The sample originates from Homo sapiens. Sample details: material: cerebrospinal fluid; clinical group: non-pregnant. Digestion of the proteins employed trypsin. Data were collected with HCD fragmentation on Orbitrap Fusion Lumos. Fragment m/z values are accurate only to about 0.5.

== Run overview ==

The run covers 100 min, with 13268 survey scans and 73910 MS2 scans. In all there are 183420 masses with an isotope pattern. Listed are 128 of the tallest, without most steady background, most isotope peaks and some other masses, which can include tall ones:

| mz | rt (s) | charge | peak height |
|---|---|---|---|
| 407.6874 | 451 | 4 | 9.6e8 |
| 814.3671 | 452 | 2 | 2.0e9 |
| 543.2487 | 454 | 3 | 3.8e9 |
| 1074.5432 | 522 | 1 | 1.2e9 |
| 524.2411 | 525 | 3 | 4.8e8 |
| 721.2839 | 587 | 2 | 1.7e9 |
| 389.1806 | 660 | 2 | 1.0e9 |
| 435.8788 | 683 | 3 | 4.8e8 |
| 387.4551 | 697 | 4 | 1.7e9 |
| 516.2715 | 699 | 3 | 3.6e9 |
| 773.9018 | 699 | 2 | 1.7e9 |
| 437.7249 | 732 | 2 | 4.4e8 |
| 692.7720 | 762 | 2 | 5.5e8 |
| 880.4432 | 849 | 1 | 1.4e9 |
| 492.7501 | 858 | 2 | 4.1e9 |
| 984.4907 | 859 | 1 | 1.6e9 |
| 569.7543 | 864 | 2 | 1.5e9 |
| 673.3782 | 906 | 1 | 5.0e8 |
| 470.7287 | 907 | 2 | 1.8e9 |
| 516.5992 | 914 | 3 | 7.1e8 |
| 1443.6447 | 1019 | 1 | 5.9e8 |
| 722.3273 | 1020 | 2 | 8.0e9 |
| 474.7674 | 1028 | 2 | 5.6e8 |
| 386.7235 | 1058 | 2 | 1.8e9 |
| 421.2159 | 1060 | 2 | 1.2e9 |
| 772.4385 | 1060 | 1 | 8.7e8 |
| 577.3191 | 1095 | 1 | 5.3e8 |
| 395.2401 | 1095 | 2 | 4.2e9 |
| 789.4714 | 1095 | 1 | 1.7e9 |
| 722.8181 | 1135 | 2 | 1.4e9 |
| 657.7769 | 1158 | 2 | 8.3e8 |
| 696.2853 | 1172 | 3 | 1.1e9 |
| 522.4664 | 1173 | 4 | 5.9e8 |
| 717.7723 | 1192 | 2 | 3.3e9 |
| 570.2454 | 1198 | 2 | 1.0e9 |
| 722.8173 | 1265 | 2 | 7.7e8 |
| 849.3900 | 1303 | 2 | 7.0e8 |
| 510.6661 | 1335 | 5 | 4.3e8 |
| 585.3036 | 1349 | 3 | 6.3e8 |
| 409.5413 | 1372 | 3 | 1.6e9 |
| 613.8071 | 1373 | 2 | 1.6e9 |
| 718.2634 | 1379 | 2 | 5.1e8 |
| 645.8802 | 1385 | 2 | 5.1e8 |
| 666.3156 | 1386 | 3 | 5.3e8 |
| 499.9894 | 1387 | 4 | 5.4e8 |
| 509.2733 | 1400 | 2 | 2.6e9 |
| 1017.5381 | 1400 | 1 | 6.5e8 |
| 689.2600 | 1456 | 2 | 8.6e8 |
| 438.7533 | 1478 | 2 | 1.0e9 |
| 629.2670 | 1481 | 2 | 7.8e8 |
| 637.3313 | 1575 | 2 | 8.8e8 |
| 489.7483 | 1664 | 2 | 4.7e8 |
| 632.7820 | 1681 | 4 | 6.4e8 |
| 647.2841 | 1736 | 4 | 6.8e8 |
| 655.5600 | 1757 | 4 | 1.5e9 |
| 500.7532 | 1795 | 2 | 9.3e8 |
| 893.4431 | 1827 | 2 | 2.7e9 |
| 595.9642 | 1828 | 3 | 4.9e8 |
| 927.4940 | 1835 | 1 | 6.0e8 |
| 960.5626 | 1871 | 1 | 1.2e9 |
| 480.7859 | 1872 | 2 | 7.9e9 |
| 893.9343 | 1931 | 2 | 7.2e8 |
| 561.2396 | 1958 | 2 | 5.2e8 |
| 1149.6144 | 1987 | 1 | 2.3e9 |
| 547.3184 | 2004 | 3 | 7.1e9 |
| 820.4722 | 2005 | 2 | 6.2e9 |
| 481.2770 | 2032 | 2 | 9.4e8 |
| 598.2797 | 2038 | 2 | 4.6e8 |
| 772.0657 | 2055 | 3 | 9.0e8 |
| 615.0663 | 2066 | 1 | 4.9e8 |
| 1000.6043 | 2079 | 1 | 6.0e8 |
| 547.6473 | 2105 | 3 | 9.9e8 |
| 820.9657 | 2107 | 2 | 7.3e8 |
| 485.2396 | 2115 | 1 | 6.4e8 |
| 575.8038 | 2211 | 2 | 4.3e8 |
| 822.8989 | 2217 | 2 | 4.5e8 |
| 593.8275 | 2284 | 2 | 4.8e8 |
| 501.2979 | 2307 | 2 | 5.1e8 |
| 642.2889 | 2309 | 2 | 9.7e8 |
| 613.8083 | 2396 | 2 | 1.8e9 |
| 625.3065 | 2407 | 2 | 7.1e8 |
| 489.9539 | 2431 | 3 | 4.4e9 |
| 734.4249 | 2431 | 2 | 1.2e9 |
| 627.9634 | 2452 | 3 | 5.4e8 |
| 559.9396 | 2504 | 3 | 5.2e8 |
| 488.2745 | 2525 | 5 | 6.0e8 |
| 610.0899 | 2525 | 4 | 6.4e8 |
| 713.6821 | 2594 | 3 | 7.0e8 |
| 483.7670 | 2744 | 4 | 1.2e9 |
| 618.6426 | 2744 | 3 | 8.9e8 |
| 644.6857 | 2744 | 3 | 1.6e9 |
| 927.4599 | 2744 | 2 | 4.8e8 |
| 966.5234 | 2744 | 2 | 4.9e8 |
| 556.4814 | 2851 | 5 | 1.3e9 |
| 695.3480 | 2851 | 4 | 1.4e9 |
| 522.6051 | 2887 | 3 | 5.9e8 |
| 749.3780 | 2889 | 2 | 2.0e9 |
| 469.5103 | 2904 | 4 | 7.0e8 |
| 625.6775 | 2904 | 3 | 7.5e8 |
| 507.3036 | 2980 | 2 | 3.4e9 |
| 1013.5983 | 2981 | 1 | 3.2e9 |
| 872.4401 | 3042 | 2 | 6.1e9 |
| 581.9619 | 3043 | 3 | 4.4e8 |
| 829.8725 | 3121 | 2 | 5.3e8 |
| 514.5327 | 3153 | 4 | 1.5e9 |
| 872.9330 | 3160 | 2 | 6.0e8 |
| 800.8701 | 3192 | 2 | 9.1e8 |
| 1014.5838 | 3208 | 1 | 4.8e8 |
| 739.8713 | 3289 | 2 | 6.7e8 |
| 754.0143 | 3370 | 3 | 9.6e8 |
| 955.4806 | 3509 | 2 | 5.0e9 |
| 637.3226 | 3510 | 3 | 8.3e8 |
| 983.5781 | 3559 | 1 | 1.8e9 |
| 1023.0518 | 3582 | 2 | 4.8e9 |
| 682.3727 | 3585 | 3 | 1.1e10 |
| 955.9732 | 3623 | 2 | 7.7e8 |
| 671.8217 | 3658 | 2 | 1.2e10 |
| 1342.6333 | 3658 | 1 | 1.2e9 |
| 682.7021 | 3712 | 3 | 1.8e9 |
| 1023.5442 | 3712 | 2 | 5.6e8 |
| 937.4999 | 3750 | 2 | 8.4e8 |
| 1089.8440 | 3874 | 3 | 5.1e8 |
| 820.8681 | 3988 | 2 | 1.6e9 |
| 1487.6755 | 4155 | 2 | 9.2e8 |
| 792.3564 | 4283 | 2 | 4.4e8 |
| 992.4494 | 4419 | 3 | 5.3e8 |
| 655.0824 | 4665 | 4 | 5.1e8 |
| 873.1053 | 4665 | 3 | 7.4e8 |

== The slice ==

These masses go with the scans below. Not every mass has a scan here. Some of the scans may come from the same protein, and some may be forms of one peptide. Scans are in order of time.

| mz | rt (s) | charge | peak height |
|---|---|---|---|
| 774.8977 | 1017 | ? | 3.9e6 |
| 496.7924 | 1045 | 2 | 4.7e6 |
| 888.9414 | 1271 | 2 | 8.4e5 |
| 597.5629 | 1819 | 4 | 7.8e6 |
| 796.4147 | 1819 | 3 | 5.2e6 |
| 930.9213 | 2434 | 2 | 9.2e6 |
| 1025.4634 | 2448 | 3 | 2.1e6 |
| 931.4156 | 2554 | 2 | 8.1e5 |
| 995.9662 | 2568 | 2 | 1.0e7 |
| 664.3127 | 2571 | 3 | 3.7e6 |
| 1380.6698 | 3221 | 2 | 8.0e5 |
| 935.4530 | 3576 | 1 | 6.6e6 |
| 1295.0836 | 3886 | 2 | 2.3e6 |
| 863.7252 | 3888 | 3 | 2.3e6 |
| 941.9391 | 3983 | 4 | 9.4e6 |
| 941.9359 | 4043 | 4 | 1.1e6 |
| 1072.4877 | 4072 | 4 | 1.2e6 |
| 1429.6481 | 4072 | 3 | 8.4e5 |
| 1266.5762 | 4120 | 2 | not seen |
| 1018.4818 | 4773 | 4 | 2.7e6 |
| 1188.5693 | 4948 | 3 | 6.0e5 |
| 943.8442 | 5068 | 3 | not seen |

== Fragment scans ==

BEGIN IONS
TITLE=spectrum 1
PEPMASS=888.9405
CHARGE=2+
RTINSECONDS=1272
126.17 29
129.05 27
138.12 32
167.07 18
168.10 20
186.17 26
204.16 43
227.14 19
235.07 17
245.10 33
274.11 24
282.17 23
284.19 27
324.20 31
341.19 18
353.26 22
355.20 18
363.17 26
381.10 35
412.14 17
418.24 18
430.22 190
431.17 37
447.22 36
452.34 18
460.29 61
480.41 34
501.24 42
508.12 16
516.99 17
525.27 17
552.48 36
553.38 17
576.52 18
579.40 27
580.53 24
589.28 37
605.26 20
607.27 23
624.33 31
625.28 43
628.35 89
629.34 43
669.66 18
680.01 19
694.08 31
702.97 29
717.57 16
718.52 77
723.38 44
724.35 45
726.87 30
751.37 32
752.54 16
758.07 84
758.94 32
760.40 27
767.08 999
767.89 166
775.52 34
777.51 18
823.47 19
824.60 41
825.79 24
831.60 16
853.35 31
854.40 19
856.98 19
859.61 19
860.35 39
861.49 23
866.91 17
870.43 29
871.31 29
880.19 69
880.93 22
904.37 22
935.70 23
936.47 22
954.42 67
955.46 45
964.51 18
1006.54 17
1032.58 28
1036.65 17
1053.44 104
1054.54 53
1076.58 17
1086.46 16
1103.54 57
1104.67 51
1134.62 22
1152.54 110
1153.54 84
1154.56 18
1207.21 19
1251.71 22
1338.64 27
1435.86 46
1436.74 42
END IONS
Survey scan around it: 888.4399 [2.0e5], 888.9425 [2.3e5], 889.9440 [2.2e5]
Identified fragments: 129.05 [y1-H2O], 245.10 [b2], 324.20 [b3-H2O], 430.22 [y4], 431.17 [y4 isotope], 501.24 [y5], 607.27 [b6-H2O], 625.28 [b6], 629.34 [y6], 718.52 [y14++], 724.35 [b7], 758.07 [y15-H2O++], 767.08 [y15++], 824.60 [y16++], 853.35 [y8], 854.40 [y8 isotope], 954.42 [y9], 955.46 [y9 isotope], 1053.44 [y10], 1054.54 [y10 isotope], 1134.62 [y11-H2O], 1152.54 [y11], 1153.54 [y11 isotope], 1251.71 [y12], 1338.64 [y13], 1435.86 [y14], 1436.74 [y14 isotope]
Proposed sequence: Q(deam)DPPSVVVTSHQAPGEK
Estimated probability: 0.99
Also possible: nothing close

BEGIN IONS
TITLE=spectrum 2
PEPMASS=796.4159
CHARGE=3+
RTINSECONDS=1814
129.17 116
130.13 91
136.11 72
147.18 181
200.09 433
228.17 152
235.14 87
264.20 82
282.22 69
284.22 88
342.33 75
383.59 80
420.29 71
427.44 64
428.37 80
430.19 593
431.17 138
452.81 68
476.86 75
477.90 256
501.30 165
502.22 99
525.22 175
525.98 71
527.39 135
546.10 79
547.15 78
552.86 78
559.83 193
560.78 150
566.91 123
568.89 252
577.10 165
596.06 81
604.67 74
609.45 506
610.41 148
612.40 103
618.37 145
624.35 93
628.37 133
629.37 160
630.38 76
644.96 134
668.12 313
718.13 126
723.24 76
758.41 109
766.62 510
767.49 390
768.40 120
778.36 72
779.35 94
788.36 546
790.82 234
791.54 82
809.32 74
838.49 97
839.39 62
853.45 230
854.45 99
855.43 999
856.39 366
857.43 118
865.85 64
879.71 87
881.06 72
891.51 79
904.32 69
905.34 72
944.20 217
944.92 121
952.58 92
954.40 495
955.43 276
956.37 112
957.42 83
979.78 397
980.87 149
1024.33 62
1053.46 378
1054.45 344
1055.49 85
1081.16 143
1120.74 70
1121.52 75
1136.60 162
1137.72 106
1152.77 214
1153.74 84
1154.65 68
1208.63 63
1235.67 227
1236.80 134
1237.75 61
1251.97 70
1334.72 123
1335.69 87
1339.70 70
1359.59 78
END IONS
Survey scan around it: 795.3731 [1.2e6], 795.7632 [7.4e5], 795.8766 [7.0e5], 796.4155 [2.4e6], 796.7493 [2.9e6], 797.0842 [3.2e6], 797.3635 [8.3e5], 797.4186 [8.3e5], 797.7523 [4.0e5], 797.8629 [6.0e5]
Against scan 1, the neutral mass is about 610.36 Da heavier. Recurring here: that scan's y4, y5, y6, y8, y9, y10 and y11. Shifted by that mass: that scan's b2 to 855.43 (b7 here), b6 to 1235.67 (b11 here), b7 to 1334.72 (b12 here).
Identified fragments: 129.17 [y1-H2O], 147.18 [y1], 200.09 [a2], 228.17 [b2], 427.44 [y8++], 428.37 [b7++ or a4], 430.19 [y4], 431.17 [y4 isotope], 476.86 [b8++], 477.90 [y9++], 501.30 [y5], 525.22 [b9++], 527.39 [y10++], 568.89 [b10++], 577.10 [y11++], 609.45 [b11-H2O++], 612.40 [b5], 618.37 [b11++], 629.37 [y6], 630.38 [y6 isotope], 644.96 [y18+++], 668.12 [b12++], 766.62 [y7], 790.82 [precursor-H2O+++], 838.49 [b7-NH3], 839.39 [b7-NH3 isotope], 853.45 [y8], 854.45 [y8 isotope], 855.43 [b7], 856.39 [b7 isotope], 944.20 [b17++], 952.58 [b8], 954.40 [y9], 955.43 [y9 isotope], 979.78 [b18++], 1024.33 [y19++], 1053.46 [y10], 1136.60 [b10], 1137.72 [b10 isotope], 1152.77 [y11], 1153.74 [y11 isotope], 1235.67 [b11], 1236.80 [b11 isotope], 1334.72 [b12], 1335.69 [b12 isotope]
Proposed sequence: NILDRQDPPSVVVTSHQAPGEK
Estimated probability: 0.99
Also possible: nothing close

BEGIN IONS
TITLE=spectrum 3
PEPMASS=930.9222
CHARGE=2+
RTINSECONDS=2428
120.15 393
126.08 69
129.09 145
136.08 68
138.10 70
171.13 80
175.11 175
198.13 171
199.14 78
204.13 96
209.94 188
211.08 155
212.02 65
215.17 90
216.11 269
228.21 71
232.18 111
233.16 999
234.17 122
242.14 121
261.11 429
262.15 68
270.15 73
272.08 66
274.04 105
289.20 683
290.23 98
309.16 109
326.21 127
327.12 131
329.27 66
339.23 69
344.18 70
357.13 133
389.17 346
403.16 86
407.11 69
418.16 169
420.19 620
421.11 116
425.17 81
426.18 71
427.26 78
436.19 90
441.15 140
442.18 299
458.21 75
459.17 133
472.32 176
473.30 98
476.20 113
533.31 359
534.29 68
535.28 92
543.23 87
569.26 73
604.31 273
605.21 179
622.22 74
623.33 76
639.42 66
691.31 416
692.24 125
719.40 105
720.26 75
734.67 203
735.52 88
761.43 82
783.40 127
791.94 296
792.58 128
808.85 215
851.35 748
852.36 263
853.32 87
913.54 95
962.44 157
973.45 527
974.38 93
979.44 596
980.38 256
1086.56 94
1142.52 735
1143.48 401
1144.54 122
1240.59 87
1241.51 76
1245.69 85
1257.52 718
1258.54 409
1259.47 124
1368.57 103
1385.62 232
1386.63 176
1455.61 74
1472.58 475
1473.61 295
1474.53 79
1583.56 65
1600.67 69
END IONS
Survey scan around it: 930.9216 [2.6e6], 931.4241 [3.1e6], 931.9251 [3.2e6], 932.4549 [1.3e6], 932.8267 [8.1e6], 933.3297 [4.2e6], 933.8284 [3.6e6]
Identified fragments: 136.08 [Y immonium], 175.11 [y1], 215.17 [y2-NH3], 232.18 [y2], 233.16 [a2], 261.11 [b2], 272.08 [y3-NH3], 289.20 [y3], 389.17 [b3], 403.16 [y4-NH3], 420.19 [y4], 421.11 [y4 isotope], 458.21 [b4-H2O], 459.17 [b4-NH3], 476.20 [b4], 533.31 [y5], 534.29 [y5 isotope], 604.31 [b5 or y6], 691.31 [y7], 692.24 [y7 isotope], 719.40 [b6], 791.94 [y14-H2O++], 851.35 [y8], 852.36 [y8 isotope], 962.44 [y9-NH3], 979.44 [y9], 980.38 [y9 isotope], 1142.52 [y10], 1143.48 [y10 isotope], 1257.52 [y11], 1258.54 [y11 isotope], 1368.57 [y12-NH3], 1385.62 [y12], 1386.63 [y12 isotope], 1455.61 [y13-NH3], 1472.58 [y13], 1473.61 [y13 isotope], 1583.56 [y14-NH3], 1600.67 [y14]
Proposed sequence: FIQSQDYQC(cam)SALMGGR
Estimated probability: 0.99
Also possible: nothing close

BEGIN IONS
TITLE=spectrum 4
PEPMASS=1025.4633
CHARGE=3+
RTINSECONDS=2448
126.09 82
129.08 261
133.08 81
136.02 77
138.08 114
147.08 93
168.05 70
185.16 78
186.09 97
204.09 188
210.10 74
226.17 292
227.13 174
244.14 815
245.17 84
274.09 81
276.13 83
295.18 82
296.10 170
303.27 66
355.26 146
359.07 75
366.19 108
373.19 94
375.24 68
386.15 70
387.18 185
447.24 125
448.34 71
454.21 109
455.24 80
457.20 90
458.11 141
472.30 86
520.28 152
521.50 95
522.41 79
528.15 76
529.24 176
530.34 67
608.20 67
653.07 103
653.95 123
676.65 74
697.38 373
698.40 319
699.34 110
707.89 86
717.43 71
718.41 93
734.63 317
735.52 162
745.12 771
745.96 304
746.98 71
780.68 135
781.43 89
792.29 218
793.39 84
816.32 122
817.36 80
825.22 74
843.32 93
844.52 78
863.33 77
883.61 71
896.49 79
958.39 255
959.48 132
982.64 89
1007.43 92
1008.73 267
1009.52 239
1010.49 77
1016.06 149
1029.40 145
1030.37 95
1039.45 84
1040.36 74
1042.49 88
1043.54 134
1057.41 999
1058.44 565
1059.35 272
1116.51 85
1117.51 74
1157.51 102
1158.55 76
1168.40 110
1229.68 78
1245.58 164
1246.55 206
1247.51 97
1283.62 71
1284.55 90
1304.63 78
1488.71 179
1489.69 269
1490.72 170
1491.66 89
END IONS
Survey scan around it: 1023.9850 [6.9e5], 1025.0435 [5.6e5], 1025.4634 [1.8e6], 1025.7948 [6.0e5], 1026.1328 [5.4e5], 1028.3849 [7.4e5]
Identified fragments: 129.08 [y1-H2O], 136.02 [Y immonium], 147.08 [y1], 226.17 [y2-H2O], 244.14 [y2], 373.19 [y3], 387.18 [b3-H2O], 454.21 [y4-H2O], 472.30 [y4], 520.28 [b4], 529.24 [b8++], 697.38 [y6], 745.12 [y13++], 780.68 [y14++], 843.32 [b6], 958.39 [b7], 959.48 [b7 isotope], 982.64 [y25+++], 1007.43 [b17-H2O++], 1039.45 [b8-H2O], 1042.49 [y9], 1057.41 [b8], 1157.51 [y10], 1158.55 [y10 isotope], 1283.62 [b10], 1304.63 [y11], 1488.71 [y13]
Proposed sequence: KLYDYC(cam)DVPQ(deam)C(cam)AAPSFDC(cam)GKPQVEPK via the M+1 peak
Estimated probability: 0.45
Also possible: KLYDYC(cam)DVPQC(cam)AAPSFDC(cam)GKPQ(deam)VEPK via the M+1 peak - 0.40; KLYDYC(cam)DVPQ(deam)C(cam)AAPSFDC(cam)GKPQ(deam)VEPK - 0.05
The extra dalton could be deamidation or an isotope peak.

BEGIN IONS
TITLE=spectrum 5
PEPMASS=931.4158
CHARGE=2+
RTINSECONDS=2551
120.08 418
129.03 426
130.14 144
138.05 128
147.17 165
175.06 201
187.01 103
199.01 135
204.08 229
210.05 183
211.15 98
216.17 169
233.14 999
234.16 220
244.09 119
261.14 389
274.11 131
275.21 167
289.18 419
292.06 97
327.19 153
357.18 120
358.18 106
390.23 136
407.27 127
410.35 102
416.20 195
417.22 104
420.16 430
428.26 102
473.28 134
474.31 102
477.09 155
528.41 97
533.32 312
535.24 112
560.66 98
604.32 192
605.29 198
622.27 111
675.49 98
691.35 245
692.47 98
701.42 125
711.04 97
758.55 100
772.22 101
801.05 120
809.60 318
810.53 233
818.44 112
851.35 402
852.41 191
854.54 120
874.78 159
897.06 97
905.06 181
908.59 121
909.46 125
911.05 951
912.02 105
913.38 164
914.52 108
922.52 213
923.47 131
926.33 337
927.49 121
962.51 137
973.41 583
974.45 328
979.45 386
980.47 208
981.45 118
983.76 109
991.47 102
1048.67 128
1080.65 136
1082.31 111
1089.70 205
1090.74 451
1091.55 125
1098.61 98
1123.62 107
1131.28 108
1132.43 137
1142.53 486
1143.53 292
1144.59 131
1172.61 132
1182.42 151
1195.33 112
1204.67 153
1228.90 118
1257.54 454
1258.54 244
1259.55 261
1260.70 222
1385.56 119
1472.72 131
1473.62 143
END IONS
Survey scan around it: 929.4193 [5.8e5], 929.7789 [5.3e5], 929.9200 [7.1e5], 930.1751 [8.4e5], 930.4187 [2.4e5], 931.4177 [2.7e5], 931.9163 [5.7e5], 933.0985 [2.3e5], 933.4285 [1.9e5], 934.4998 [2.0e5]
Compared with scan 3, the neutral mass is about 0.99 Da heavier. The peaks in common include that scan's y5, y7, y8, y9, y10, y11, y12 and y13.
Identified fragments: 175.06 [y1], 233.14 [a2], 261.14 [b2], 289.18 [y3], 390.23 [b3], 420.16 [y4], 477.09 [b4], 533.32 [y5], 604.32 [y6], 605.29 [b5], 691.35 [y7], 692.47 [y7 isotope], 851.35 [y8], 852.41 [y8 isotope], 922.52 [precursor-H2O++], 979.45 [y9], 980.47 [y9 isotope], 1142.53 [y10], 1143.53 [y10 isotope], 1257.54 [y11], 1385.56 [y12], 1472.72 [y13], 1473.62 [y13 isotope]
Proposed sequence: FIQ(deam)SQDYQC(cam)SALMGGR
Estimated probability: 0.99
Also possible: nothing close

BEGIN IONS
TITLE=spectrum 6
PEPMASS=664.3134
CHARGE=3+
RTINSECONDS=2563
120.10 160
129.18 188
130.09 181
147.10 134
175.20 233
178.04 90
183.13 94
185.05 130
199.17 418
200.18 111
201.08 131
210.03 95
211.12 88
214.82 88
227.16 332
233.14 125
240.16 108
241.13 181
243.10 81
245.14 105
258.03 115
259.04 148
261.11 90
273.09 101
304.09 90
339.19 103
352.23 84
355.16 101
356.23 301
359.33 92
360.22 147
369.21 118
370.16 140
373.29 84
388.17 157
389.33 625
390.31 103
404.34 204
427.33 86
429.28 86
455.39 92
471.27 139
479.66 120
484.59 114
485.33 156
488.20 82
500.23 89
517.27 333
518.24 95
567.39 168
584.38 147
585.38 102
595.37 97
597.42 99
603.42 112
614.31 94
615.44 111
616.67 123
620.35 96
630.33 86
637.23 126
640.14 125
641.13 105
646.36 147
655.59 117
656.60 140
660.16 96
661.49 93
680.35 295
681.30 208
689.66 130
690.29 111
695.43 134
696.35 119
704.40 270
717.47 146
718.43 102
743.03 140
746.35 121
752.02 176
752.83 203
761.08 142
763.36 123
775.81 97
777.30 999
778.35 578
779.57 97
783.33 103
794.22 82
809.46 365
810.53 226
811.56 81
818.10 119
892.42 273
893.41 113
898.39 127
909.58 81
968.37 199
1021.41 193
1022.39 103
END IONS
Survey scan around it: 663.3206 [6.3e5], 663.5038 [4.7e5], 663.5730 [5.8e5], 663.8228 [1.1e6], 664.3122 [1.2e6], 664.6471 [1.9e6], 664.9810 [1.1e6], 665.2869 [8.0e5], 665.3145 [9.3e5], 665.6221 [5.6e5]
Identified fragments: 175.20 [y1], 199.17 [a2], 227.16 [b2], 273.09 [y2-NH3], 356.23 [b3], 389.33 [y6++], 500.23 [y4-NH3], 517.27 [y4], 518.24 [y4 isotope], 584.38 [b5], 680.35 [y5], 704.40 [y11++], 777.30 [y6], 778.35 [y6 isotope], 809.46 [y13-H2O++], 892.42 [y7], 893.41 [y7 isotope], 1021.41 [y8], 1022.39 [y8 isotope]
Proposed sequence: IIEVEEEQEDPYLNDR
Estimated probability: 0.99
Also possible: nothing close

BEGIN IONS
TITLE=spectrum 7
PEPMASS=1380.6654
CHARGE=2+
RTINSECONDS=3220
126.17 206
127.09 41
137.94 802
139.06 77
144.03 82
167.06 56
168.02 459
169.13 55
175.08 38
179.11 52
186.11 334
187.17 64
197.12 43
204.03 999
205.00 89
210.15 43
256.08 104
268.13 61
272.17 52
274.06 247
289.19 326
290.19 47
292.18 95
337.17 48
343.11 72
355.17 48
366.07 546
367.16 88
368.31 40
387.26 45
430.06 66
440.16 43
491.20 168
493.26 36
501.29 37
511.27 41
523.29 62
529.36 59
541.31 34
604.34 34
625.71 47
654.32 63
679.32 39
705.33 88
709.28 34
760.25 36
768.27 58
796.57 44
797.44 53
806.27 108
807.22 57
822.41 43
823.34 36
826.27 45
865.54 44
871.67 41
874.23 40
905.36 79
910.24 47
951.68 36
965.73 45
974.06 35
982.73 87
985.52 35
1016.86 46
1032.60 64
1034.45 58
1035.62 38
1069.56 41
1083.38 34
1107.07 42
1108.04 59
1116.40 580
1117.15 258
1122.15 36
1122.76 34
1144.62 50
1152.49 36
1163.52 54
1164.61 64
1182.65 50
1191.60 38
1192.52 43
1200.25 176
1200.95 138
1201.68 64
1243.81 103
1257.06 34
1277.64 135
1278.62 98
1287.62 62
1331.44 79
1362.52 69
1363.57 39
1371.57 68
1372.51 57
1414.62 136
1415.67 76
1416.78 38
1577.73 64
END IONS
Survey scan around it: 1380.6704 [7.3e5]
Identified fragments: 175.08 [y1], 256.08 [b3-H2O], 272.17 [y2-NH3], 274.06 [b3], 289.19 [y2], 343.11 [b4-H2O], 440.16 [b5-H2O], 491.20 [y4], 501.29 [a6], 511.27 [b6-H2O], 529.36 [b6], 604.34 [y5], 679.32 [b8-H2O], 705.33 [y6], 796.57 [b9], 806.27 [y7], 807.22 [y7 isotope], 865.54 [b10-H2O], 905.36 [y8], 982.73 [y16++], 1034.45 [y9], 1035.62 [y9 isotope], 1069.56 [b11], 1116.40 [y19++], 1163.52 [y10], 1164.61 [b12-H2O], 1182.65 [b12], 1200.25 [y21++], 1243.81 [y22++], 1277.64 [y11], 1278.62 [y11 isotope], 1414.62 [y12], 1415.67 [y12 isotope], 1577.73 [y13]
Proposed sequence: VSSSPAPAVSWLYHNEEVTTISDNR via the M+1 peak
Estimated probability: 0.85
Also possible: nothing close

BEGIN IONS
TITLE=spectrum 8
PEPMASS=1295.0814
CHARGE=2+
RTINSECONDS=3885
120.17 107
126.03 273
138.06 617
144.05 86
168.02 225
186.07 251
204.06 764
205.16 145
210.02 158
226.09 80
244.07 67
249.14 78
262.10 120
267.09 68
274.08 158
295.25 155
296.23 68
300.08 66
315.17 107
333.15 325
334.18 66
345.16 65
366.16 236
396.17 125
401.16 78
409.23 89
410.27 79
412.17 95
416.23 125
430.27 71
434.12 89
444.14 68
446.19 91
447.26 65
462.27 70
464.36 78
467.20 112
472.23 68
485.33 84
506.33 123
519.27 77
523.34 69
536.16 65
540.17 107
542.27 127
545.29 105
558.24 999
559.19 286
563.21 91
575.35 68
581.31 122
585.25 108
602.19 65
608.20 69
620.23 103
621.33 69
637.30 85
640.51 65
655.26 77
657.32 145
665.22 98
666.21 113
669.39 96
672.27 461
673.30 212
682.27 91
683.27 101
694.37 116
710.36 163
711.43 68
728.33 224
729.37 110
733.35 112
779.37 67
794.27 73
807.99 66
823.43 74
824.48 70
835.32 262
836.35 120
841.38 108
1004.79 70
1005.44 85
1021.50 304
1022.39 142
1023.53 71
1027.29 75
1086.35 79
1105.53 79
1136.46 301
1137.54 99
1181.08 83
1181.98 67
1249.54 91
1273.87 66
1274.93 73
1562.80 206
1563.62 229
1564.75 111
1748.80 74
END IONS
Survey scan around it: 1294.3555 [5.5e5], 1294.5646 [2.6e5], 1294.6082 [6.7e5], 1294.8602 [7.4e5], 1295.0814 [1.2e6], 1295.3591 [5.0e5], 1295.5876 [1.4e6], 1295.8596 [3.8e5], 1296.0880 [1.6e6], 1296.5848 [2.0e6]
Identified fragments: 267.09 [a2], 295.25 [b2], 315.17 [y3-H2O], 333.15 [y3], 396.17 [b3], 444.14 [y4-NH3], 558.24 [y5], 559.19 [y5 isotope], 655.26 [y6-NH3], 657.32 [b5], 672.27 [y6], 673.30 [y6 isotope], 710.36 [b6-H2O], 711.43 [b6-H2O isotope], 728.33 [b6], 729.37 [b6 isotope], 733.35 [y12++], 823.43 [b7-H2O], 835.32 [y7], 836.35 [y7 isotope], 841.38 [b7], 1021.50 [y8], 1022.39 [y8 isotope], 1136.46 [y9], 1137.54 [y9 isotope], 1249.54 [y10], 1562.80 [y13], 1563.62 [y13 isotope], 1748.80 [y15]
Proposed sequence: FFTC(cam)TAIGEPESIDWYNPQGEK
Estimated probability: 0.98
Also possible: nothing close

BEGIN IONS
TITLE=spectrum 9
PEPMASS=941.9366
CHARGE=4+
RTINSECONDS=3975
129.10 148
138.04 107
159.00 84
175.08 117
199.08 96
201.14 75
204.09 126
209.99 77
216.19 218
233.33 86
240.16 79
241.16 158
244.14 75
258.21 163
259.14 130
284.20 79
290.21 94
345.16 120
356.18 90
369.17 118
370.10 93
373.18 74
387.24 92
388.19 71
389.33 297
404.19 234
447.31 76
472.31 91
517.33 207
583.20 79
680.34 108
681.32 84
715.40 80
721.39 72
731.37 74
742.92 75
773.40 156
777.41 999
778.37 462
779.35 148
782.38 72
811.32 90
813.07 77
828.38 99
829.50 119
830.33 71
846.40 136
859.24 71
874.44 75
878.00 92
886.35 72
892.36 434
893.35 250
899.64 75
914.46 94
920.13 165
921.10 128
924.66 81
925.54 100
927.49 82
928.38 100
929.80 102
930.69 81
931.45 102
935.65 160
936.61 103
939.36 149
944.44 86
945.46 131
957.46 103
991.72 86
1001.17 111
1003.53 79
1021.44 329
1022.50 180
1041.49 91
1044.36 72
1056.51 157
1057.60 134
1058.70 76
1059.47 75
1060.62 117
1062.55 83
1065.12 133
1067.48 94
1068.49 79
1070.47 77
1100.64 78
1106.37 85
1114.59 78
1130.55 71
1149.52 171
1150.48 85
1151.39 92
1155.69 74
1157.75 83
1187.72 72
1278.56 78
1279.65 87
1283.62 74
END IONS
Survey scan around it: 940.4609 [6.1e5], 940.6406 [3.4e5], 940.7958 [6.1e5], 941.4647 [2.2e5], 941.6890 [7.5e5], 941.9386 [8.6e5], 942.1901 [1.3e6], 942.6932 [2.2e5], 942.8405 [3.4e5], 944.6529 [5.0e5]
Identified fragments: 175.08 [y1], 199.08 [b2-NH3], 216.19 [b2], 290.21 [y2], 345.16 [b3], 389.33 [y6++], 404.19 [y3], 517.33 [y4], 680.34 [y5], 731.37 [b7], 777.41 [y6], 778.37 [y6 isotope], 828.38 [b8-H2O], 846.40 [b8], 874.44 [y7-H2O], 892.36 [y7], 893.35 [y7 isotope], 928.38 [b9-NH3], 944.44 [b18++], 945.46 [b9], 1003.53 [y8-H2O], 1021.44 [y8], 1022.50 [y8 isotope], 1041.49 [b11-H2O], 1065.12 [b20++], 1114.59 [b21++], 1149.52 [y9], 1150.48 [y9 isotope], 1278.56 [y10], 1283.62 [b13-NH3]
Proposed sequence: SQETGDLDVGGLQETDKIIEVEEEQEDPYLNDR via the M+1 peak
Estimated probability: 0.80
Also possible: SQETGDLDVGGLQ(deam)ETDKIIEVEEEQEDPYLNDR - 0.05
The extra dalton could be deamidation or an isotope peak.

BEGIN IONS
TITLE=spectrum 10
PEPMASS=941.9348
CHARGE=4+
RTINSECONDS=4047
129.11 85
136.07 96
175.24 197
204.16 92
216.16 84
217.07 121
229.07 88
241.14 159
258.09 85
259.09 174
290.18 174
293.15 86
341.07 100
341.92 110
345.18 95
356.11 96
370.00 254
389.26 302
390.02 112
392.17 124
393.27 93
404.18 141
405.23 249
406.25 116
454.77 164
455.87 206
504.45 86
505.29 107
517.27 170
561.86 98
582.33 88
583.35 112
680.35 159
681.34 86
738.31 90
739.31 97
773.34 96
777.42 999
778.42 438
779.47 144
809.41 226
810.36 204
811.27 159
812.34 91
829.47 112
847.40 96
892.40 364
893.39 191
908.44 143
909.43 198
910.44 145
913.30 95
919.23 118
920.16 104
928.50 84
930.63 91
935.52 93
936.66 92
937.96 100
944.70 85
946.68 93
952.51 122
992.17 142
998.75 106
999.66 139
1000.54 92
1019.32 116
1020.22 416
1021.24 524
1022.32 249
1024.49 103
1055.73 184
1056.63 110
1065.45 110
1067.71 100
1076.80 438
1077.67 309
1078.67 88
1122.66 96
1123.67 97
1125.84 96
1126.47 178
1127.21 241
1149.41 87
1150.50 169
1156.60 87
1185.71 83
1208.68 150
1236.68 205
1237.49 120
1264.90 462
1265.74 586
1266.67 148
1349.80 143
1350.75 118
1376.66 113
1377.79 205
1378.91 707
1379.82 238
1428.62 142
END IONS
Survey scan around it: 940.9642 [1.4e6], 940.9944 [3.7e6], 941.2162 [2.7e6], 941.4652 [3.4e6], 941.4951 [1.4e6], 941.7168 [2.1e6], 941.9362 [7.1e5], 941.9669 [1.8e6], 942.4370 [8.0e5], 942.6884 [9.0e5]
Relative to scan 6, this peptide measures about 1773.79 Da heavier. Recurring here: scan 6's y1, y4, y5, y6, y6++, y7 and y8.
Identified fragments: 136.07 [Y immonium], 175.24 [y1], 217.07 [b2], 290.18 [y2], 389.26 [y6++], 404.18 [y3], 517.27 [y4], 680.35 [y5], 681.34 [y5 isotope], 777.42 [y6], 778.42 [y6 isotope], 847.40 [b8], 892.40 [y7], 893.39 [y7 isotope], 944.70 [b18++], 1021.24 [y8], 1022.32 [y8 isotope], 1065.45 [b20++], 1149.41 [y9]
Proposed sequence: SQ(deam)ETGDLDVGGLQETDKIIEVEEEQEDPYLNDR
Estimated probability: 0.75
Also possible: nothing close

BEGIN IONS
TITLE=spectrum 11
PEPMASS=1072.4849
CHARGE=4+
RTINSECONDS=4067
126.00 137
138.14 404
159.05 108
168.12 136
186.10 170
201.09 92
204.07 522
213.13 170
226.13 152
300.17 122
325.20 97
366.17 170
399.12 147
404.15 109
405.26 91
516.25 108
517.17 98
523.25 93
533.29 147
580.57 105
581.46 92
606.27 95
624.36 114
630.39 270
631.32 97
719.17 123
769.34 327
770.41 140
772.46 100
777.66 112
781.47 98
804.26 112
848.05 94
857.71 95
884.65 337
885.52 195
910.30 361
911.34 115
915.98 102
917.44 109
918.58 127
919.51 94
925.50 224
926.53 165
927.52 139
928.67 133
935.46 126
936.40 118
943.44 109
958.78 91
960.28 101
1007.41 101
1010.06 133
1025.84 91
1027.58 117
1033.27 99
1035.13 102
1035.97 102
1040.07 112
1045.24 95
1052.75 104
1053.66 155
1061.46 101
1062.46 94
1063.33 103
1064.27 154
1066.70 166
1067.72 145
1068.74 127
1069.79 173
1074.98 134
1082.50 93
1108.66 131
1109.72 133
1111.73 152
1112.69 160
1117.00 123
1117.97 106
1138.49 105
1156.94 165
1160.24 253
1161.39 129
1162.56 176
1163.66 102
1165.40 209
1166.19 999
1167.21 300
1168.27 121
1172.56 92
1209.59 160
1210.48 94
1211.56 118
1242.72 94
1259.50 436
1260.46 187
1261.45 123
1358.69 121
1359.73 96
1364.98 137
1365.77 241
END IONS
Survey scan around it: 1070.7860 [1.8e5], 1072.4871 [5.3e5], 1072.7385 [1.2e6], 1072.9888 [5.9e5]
Identified fragments: 159.05 [W immonium], 533.29 [y4], 719.17 [b7], 769.34 [y6], 770.41 [y6 isotope], 910.30 [y23+++], 925.50 [y8], 926.53 [y8 isotope], 935.46 [b9], 1027.58 [b20++], 1166.19 [y20++], 1259.50 [b13 or y21++], 1358.69 [b14], 1359.73 [b14 isotope], 1364.98 [y23++]
Proposed sequence: AMC(cam)GGELSEPAGVVLSPDWPQSYSPGQ(deam)DC(cam)VWGVHVQEEK
Estimated probability: 0.55
Also possible: AMC(cam)GGELSEPAGVVLSPDWPQSYSPGQDC(cam)VWGVHVQEEK via the M+1 peak - 0.10; AMC(cam)GGELSEPAGVVLSPDWPQSYSPGQDC(cam)VWGVHVQ(deam)EEK - 0.05; AMC(cam)GGELSEPAGVVLSPDWPQ(deam)SYSPGQDC(cam)VWGVHVQEEK - 0.05

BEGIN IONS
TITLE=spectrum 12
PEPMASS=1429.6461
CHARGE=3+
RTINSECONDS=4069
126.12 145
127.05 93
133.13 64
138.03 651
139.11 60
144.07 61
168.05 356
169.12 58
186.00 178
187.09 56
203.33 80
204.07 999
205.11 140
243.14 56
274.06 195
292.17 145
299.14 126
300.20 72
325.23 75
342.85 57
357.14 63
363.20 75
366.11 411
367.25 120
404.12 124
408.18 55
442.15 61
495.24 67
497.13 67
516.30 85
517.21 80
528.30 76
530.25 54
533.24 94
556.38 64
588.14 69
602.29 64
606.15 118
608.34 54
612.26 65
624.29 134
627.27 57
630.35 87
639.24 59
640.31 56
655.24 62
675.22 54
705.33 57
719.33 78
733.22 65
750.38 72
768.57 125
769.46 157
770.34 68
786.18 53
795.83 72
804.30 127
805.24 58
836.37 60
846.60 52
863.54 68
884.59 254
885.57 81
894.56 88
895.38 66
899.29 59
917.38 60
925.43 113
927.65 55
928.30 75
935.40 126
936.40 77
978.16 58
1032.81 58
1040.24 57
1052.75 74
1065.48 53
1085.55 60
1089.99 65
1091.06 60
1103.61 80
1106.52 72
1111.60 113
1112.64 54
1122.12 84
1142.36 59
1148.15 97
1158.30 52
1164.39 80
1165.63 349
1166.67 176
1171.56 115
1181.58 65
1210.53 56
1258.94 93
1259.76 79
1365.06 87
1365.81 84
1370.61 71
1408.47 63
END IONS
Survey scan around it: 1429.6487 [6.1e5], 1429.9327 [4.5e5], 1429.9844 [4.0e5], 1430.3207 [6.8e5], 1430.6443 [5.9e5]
Identified fragments: 203.33 [y3++], 363.20 [b3], 516.30 [y4-NH3], 533.24 [y4], 606.15 [b6], 630.35 [b13++], 719.33 [b7], 769.46 [y6], 770.34 [y6 isotope], 884.59 [y15++], 917.38 [b9-H2O], 925.43 [y8], 935.40 [b9], 936.40 [b9 isotope], 1103.61 [b11], 1111.60 [y9], 1112.64 [y9 isotope], 1165.63 [y20++], 1258.94 [y21++], 1365.06 [y23++], 1370.61 [y11]
Proposed sequence: AMC(cam)GGELSEPAGVVLSPDWPQSYSPGQDC(cam)VWGVHVQEEK via the M+1 peak
Estimated probability: 0.65
Also possible: AMC(cam)GGELSEPAGVVLSPDWPQSYSPGQ(deam)DC(cam)VWGVHVQEEK - 0.15; AMC(cam)GGELSEPAGVVLSPDWPQ(deam)SYSPGQDC(cam)VWGVHVQEEK - 0.15
The extra dalton could be deamidation or an isotope peak.

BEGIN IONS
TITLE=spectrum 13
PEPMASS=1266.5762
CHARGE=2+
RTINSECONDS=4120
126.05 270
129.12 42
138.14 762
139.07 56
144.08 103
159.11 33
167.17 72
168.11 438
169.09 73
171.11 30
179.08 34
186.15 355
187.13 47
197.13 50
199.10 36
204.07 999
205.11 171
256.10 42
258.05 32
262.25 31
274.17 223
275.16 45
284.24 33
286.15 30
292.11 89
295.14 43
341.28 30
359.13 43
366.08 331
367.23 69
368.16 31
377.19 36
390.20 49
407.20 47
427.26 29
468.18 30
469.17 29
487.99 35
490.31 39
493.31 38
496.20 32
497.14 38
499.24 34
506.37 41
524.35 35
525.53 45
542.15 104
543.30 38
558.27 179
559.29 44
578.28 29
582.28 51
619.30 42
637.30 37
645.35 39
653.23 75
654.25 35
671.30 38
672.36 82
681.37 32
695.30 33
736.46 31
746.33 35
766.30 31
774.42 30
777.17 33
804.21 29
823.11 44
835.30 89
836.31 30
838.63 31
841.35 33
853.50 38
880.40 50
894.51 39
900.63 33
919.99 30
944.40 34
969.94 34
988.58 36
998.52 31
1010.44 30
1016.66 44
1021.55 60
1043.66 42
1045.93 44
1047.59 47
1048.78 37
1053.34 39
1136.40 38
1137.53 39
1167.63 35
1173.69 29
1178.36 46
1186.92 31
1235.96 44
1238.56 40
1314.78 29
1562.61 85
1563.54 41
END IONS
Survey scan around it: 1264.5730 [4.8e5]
Compared with scan 8, this peptide measures about 57.01 Da lighter. Recurring here: that scan's b2, y5, y6, y7, y8, y9 and y13. Moved by the same mass: that scan's b6 to 671.30.
Identified fragments: 129.12 [y1-H2O], 159.11 [W immonium], 258.05 [y2-H2O], 295.14 [b2], 499.24 [b4], 558.27 [y5], 559.29 [y5 isotope], 582.28 [b5-H2O], 653.23 [b6-H2O], 671.30 [b6], 672.36 [y6], 766.30 [b7-H2O], 835.30 [y7], 836.31 [y7 isotope], 841.35 [b8], 1021.55 [y8], 1136.40 [y9], 1562.61 [y13], 1563.54 [y13 isotope]
Proposed sequence: FFTCTAIGEPESIDWYNPQGEK
Estimated probability: 0.90
Also possible: nothing close

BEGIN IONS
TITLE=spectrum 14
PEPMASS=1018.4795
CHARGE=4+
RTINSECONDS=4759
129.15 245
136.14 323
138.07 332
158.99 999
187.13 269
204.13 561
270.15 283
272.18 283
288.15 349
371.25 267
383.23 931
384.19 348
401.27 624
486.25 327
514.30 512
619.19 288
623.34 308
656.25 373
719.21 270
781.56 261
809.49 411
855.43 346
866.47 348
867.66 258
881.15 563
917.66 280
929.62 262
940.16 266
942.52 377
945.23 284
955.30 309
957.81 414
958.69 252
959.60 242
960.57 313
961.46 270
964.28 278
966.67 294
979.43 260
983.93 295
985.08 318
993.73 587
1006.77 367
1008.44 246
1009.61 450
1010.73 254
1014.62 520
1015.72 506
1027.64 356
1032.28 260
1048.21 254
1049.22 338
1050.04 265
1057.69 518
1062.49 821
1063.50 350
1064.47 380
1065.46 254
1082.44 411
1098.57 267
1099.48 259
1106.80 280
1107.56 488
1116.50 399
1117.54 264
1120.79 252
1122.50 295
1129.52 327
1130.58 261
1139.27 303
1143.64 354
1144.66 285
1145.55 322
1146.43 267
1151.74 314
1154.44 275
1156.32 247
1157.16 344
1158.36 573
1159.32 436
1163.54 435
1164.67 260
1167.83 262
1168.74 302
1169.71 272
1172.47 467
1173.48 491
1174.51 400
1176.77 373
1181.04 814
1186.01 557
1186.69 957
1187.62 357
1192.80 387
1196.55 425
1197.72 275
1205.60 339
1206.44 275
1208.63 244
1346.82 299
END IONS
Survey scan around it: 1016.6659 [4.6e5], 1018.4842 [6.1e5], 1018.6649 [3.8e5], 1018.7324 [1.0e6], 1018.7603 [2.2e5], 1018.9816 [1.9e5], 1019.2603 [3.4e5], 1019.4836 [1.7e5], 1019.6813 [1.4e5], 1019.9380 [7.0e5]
Identified fragments: 129.15 [y1-H2O], 136.14 [Y immonium], 158.99 [W immonium], 187.13 [a2], 371.25 [y3], 401.27 [b3], 486.25 [y4], 514.30 [b4], 623.34 [y5], 809.49 [y6], 929.62 [b17++], 979.43 [b18++], 1057.69 [y17++], 1062.49 [y9], 1063.50 [y9 isotope], 1082.44 [b10], 1116.50 [b20++], 1181.04 [b21++]
Proposed sequence: LTWIPGDANNSPITDYVVQFEEDQFQPGVWHDHSK via the M+1 peak
Estimated probability: 0.60
Also possible: LTWIPGDANNSPITDYVVQ(deam)FEEDQFQPGVWHDHSK - 0.15; LTWIPGDANNSPITDYVVQFEEDQ(deam)FQPGVWHDHSK - 0.05

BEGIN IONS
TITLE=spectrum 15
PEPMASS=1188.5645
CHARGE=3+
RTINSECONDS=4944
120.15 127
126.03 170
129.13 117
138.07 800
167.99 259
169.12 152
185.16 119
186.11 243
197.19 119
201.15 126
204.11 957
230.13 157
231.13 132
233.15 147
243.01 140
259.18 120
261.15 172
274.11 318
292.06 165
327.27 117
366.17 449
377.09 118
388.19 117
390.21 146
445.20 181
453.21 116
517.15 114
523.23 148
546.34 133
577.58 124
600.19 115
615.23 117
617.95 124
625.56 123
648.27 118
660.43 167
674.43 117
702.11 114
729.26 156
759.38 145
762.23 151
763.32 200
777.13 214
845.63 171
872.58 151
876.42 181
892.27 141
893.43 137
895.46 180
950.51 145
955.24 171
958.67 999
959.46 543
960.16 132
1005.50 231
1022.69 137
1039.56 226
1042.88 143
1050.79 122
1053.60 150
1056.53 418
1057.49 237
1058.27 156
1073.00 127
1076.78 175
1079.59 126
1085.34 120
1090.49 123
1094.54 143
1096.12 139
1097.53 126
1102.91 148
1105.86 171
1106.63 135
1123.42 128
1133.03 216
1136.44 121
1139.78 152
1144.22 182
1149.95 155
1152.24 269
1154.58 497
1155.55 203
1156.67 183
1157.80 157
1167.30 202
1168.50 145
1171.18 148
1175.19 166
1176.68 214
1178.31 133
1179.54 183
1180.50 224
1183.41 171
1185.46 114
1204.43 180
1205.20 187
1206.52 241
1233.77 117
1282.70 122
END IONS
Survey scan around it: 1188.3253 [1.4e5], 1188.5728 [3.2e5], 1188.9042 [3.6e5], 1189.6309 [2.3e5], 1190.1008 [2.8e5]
Identified fragments: nothing assigned
Proposed sequence: no peptide assigned

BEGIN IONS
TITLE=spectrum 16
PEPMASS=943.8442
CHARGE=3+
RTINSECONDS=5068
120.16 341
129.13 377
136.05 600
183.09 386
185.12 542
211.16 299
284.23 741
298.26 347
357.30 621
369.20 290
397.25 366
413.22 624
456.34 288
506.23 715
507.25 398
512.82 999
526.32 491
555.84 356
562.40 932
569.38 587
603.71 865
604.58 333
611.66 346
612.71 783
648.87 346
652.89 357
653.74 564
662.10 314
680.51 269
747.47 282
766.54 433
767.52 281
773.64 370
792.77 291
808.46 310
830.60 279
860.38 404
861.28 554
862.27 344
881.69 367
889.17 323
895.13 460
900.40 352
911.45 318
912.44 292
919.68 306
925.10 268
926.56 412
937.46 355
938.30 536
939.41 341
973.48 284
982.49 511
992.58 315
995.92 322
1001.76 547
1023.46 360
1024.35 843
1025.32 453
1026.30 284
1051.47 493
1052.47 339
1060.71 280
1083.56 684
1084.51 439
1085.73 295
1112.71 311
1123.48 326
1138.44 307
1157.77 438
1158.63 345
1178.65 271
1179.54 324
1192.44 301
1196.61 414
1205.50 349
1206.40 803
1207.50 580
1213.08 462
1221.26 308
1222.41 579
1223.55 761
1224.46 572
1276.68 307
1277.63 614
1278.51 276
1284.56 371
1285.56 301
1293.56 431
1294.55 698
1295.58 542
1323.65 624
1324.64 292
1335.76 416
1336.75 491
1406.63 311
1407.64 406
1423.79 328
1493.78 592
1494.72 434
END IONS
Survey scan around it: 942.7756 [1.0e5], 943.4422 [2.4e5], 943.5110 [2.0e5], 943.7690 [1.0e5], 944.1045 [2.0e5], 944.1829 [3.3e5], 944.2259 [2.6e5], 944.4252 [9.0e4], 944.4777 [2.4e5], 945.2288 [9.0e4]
Identified fragments: nothing assigned
Proposed sequence: none found

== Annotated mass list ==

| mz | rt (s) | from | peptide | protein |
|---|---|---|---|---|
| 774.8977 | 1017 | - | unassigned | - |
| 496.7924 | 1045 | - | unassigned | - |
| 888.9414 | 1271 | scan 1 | Q(deam)DPPSVVVTSHQAPGEK | AZGP1 |
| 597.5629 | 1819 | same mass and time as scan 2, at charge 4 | NILDRQDPPSVVVTSHQAPGEK | AZGP1 |
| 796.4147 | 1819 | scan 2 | NILDRQDPPSVVVTSHQAPGEK | AZGP1 |
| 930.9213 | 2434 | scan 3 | FIQSQDYQC(cam)SALMGGR | CSF1R |
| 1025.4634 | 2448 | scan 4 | KLYDYC(cam)DVPQ(deam)C(cam)AAPSFDC(cam)GKPQVEPK via the M+1 peak (uncertain) | PLG |
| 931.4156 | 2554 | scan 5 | FIQ(deam)SQDYQC(cam)SALMGGR | CSF1R |
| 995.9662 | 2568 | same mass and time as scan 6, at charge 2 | IIEVEEEQEDPYLNDR | FBLN1 |
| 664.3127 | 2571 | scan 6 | IIEVEEEQEDPYLNDR | FBLN1 |
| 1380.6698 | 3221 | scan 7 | VSSSPAPAVSWLYHNEEVTTISDNR via the M+1 peak | NCAM2 |
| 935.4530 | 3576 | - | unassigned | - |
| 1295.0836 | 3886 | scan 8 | FFTC(cam)TAIGEPESIDWYNPQGEK | NCAM2 |
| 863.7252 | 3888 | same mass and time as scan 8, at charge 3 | FFTC(cam)TAIGEPESIDWYNPQGEK | NCAM2 |
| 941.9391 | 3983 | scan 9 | SQETGDLDVGGLQETDKIIEVEEEQEDPYLNDR via the M+1 peak (uncertain) | FBLN1 |
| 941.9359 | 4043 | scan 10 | SQ(deam)ETGDLDVGGLQETDKIIEVEEEQEDPYLNDR (uncertain) | FBLN1, if the peptide is right |
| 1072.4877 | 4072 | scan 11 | AMC(cam)GGELSEPAGVVLSPDWPQSYSPGQ(deam)DC(cam)VWGVHVQEEK (modification uncertain) | SEZ6L2 |
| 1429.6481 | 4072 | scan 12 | AMC(cam)GGELSEPAGVVLSPDWPQSYSPGQDC(cam)VWGVHVQEEK via the M+1 peak (uncertain) | SEZ6L2 |
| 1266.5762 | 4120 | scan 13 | FFTCTAIGEPESIDWYNPQGEK | NCAM2 |
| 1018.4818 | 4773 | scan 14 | LTWIPGDANNSPITDYVVQFEEDQFQPGVWHDHSK via the M+1 peak (uncertain) | NFASC, if the peptide is right |
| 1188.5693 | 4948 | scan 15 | unassigned | - |
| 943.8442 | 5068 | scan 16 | unassigned | - |

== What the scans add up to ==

- Scans 1 and 2: 2 peptides of Zinc-alpha-2-glycoprotein (AZGP1, P25311). These scans cover residues 199-220 of its 298 residues.
- Scans 6 and 9: 2 peptides of Fibulin-1 (FBLN1, P23142). These scans cover residues 147-179 of its 703 residues. Scan 10 may belong here too.
- Scans 7, 8 and 13: 2 peptides of Neural cell adhesion molecule 2 (NCAM2, O15394). These scans cover residues 39-60 and 138-162 of its 837 residues.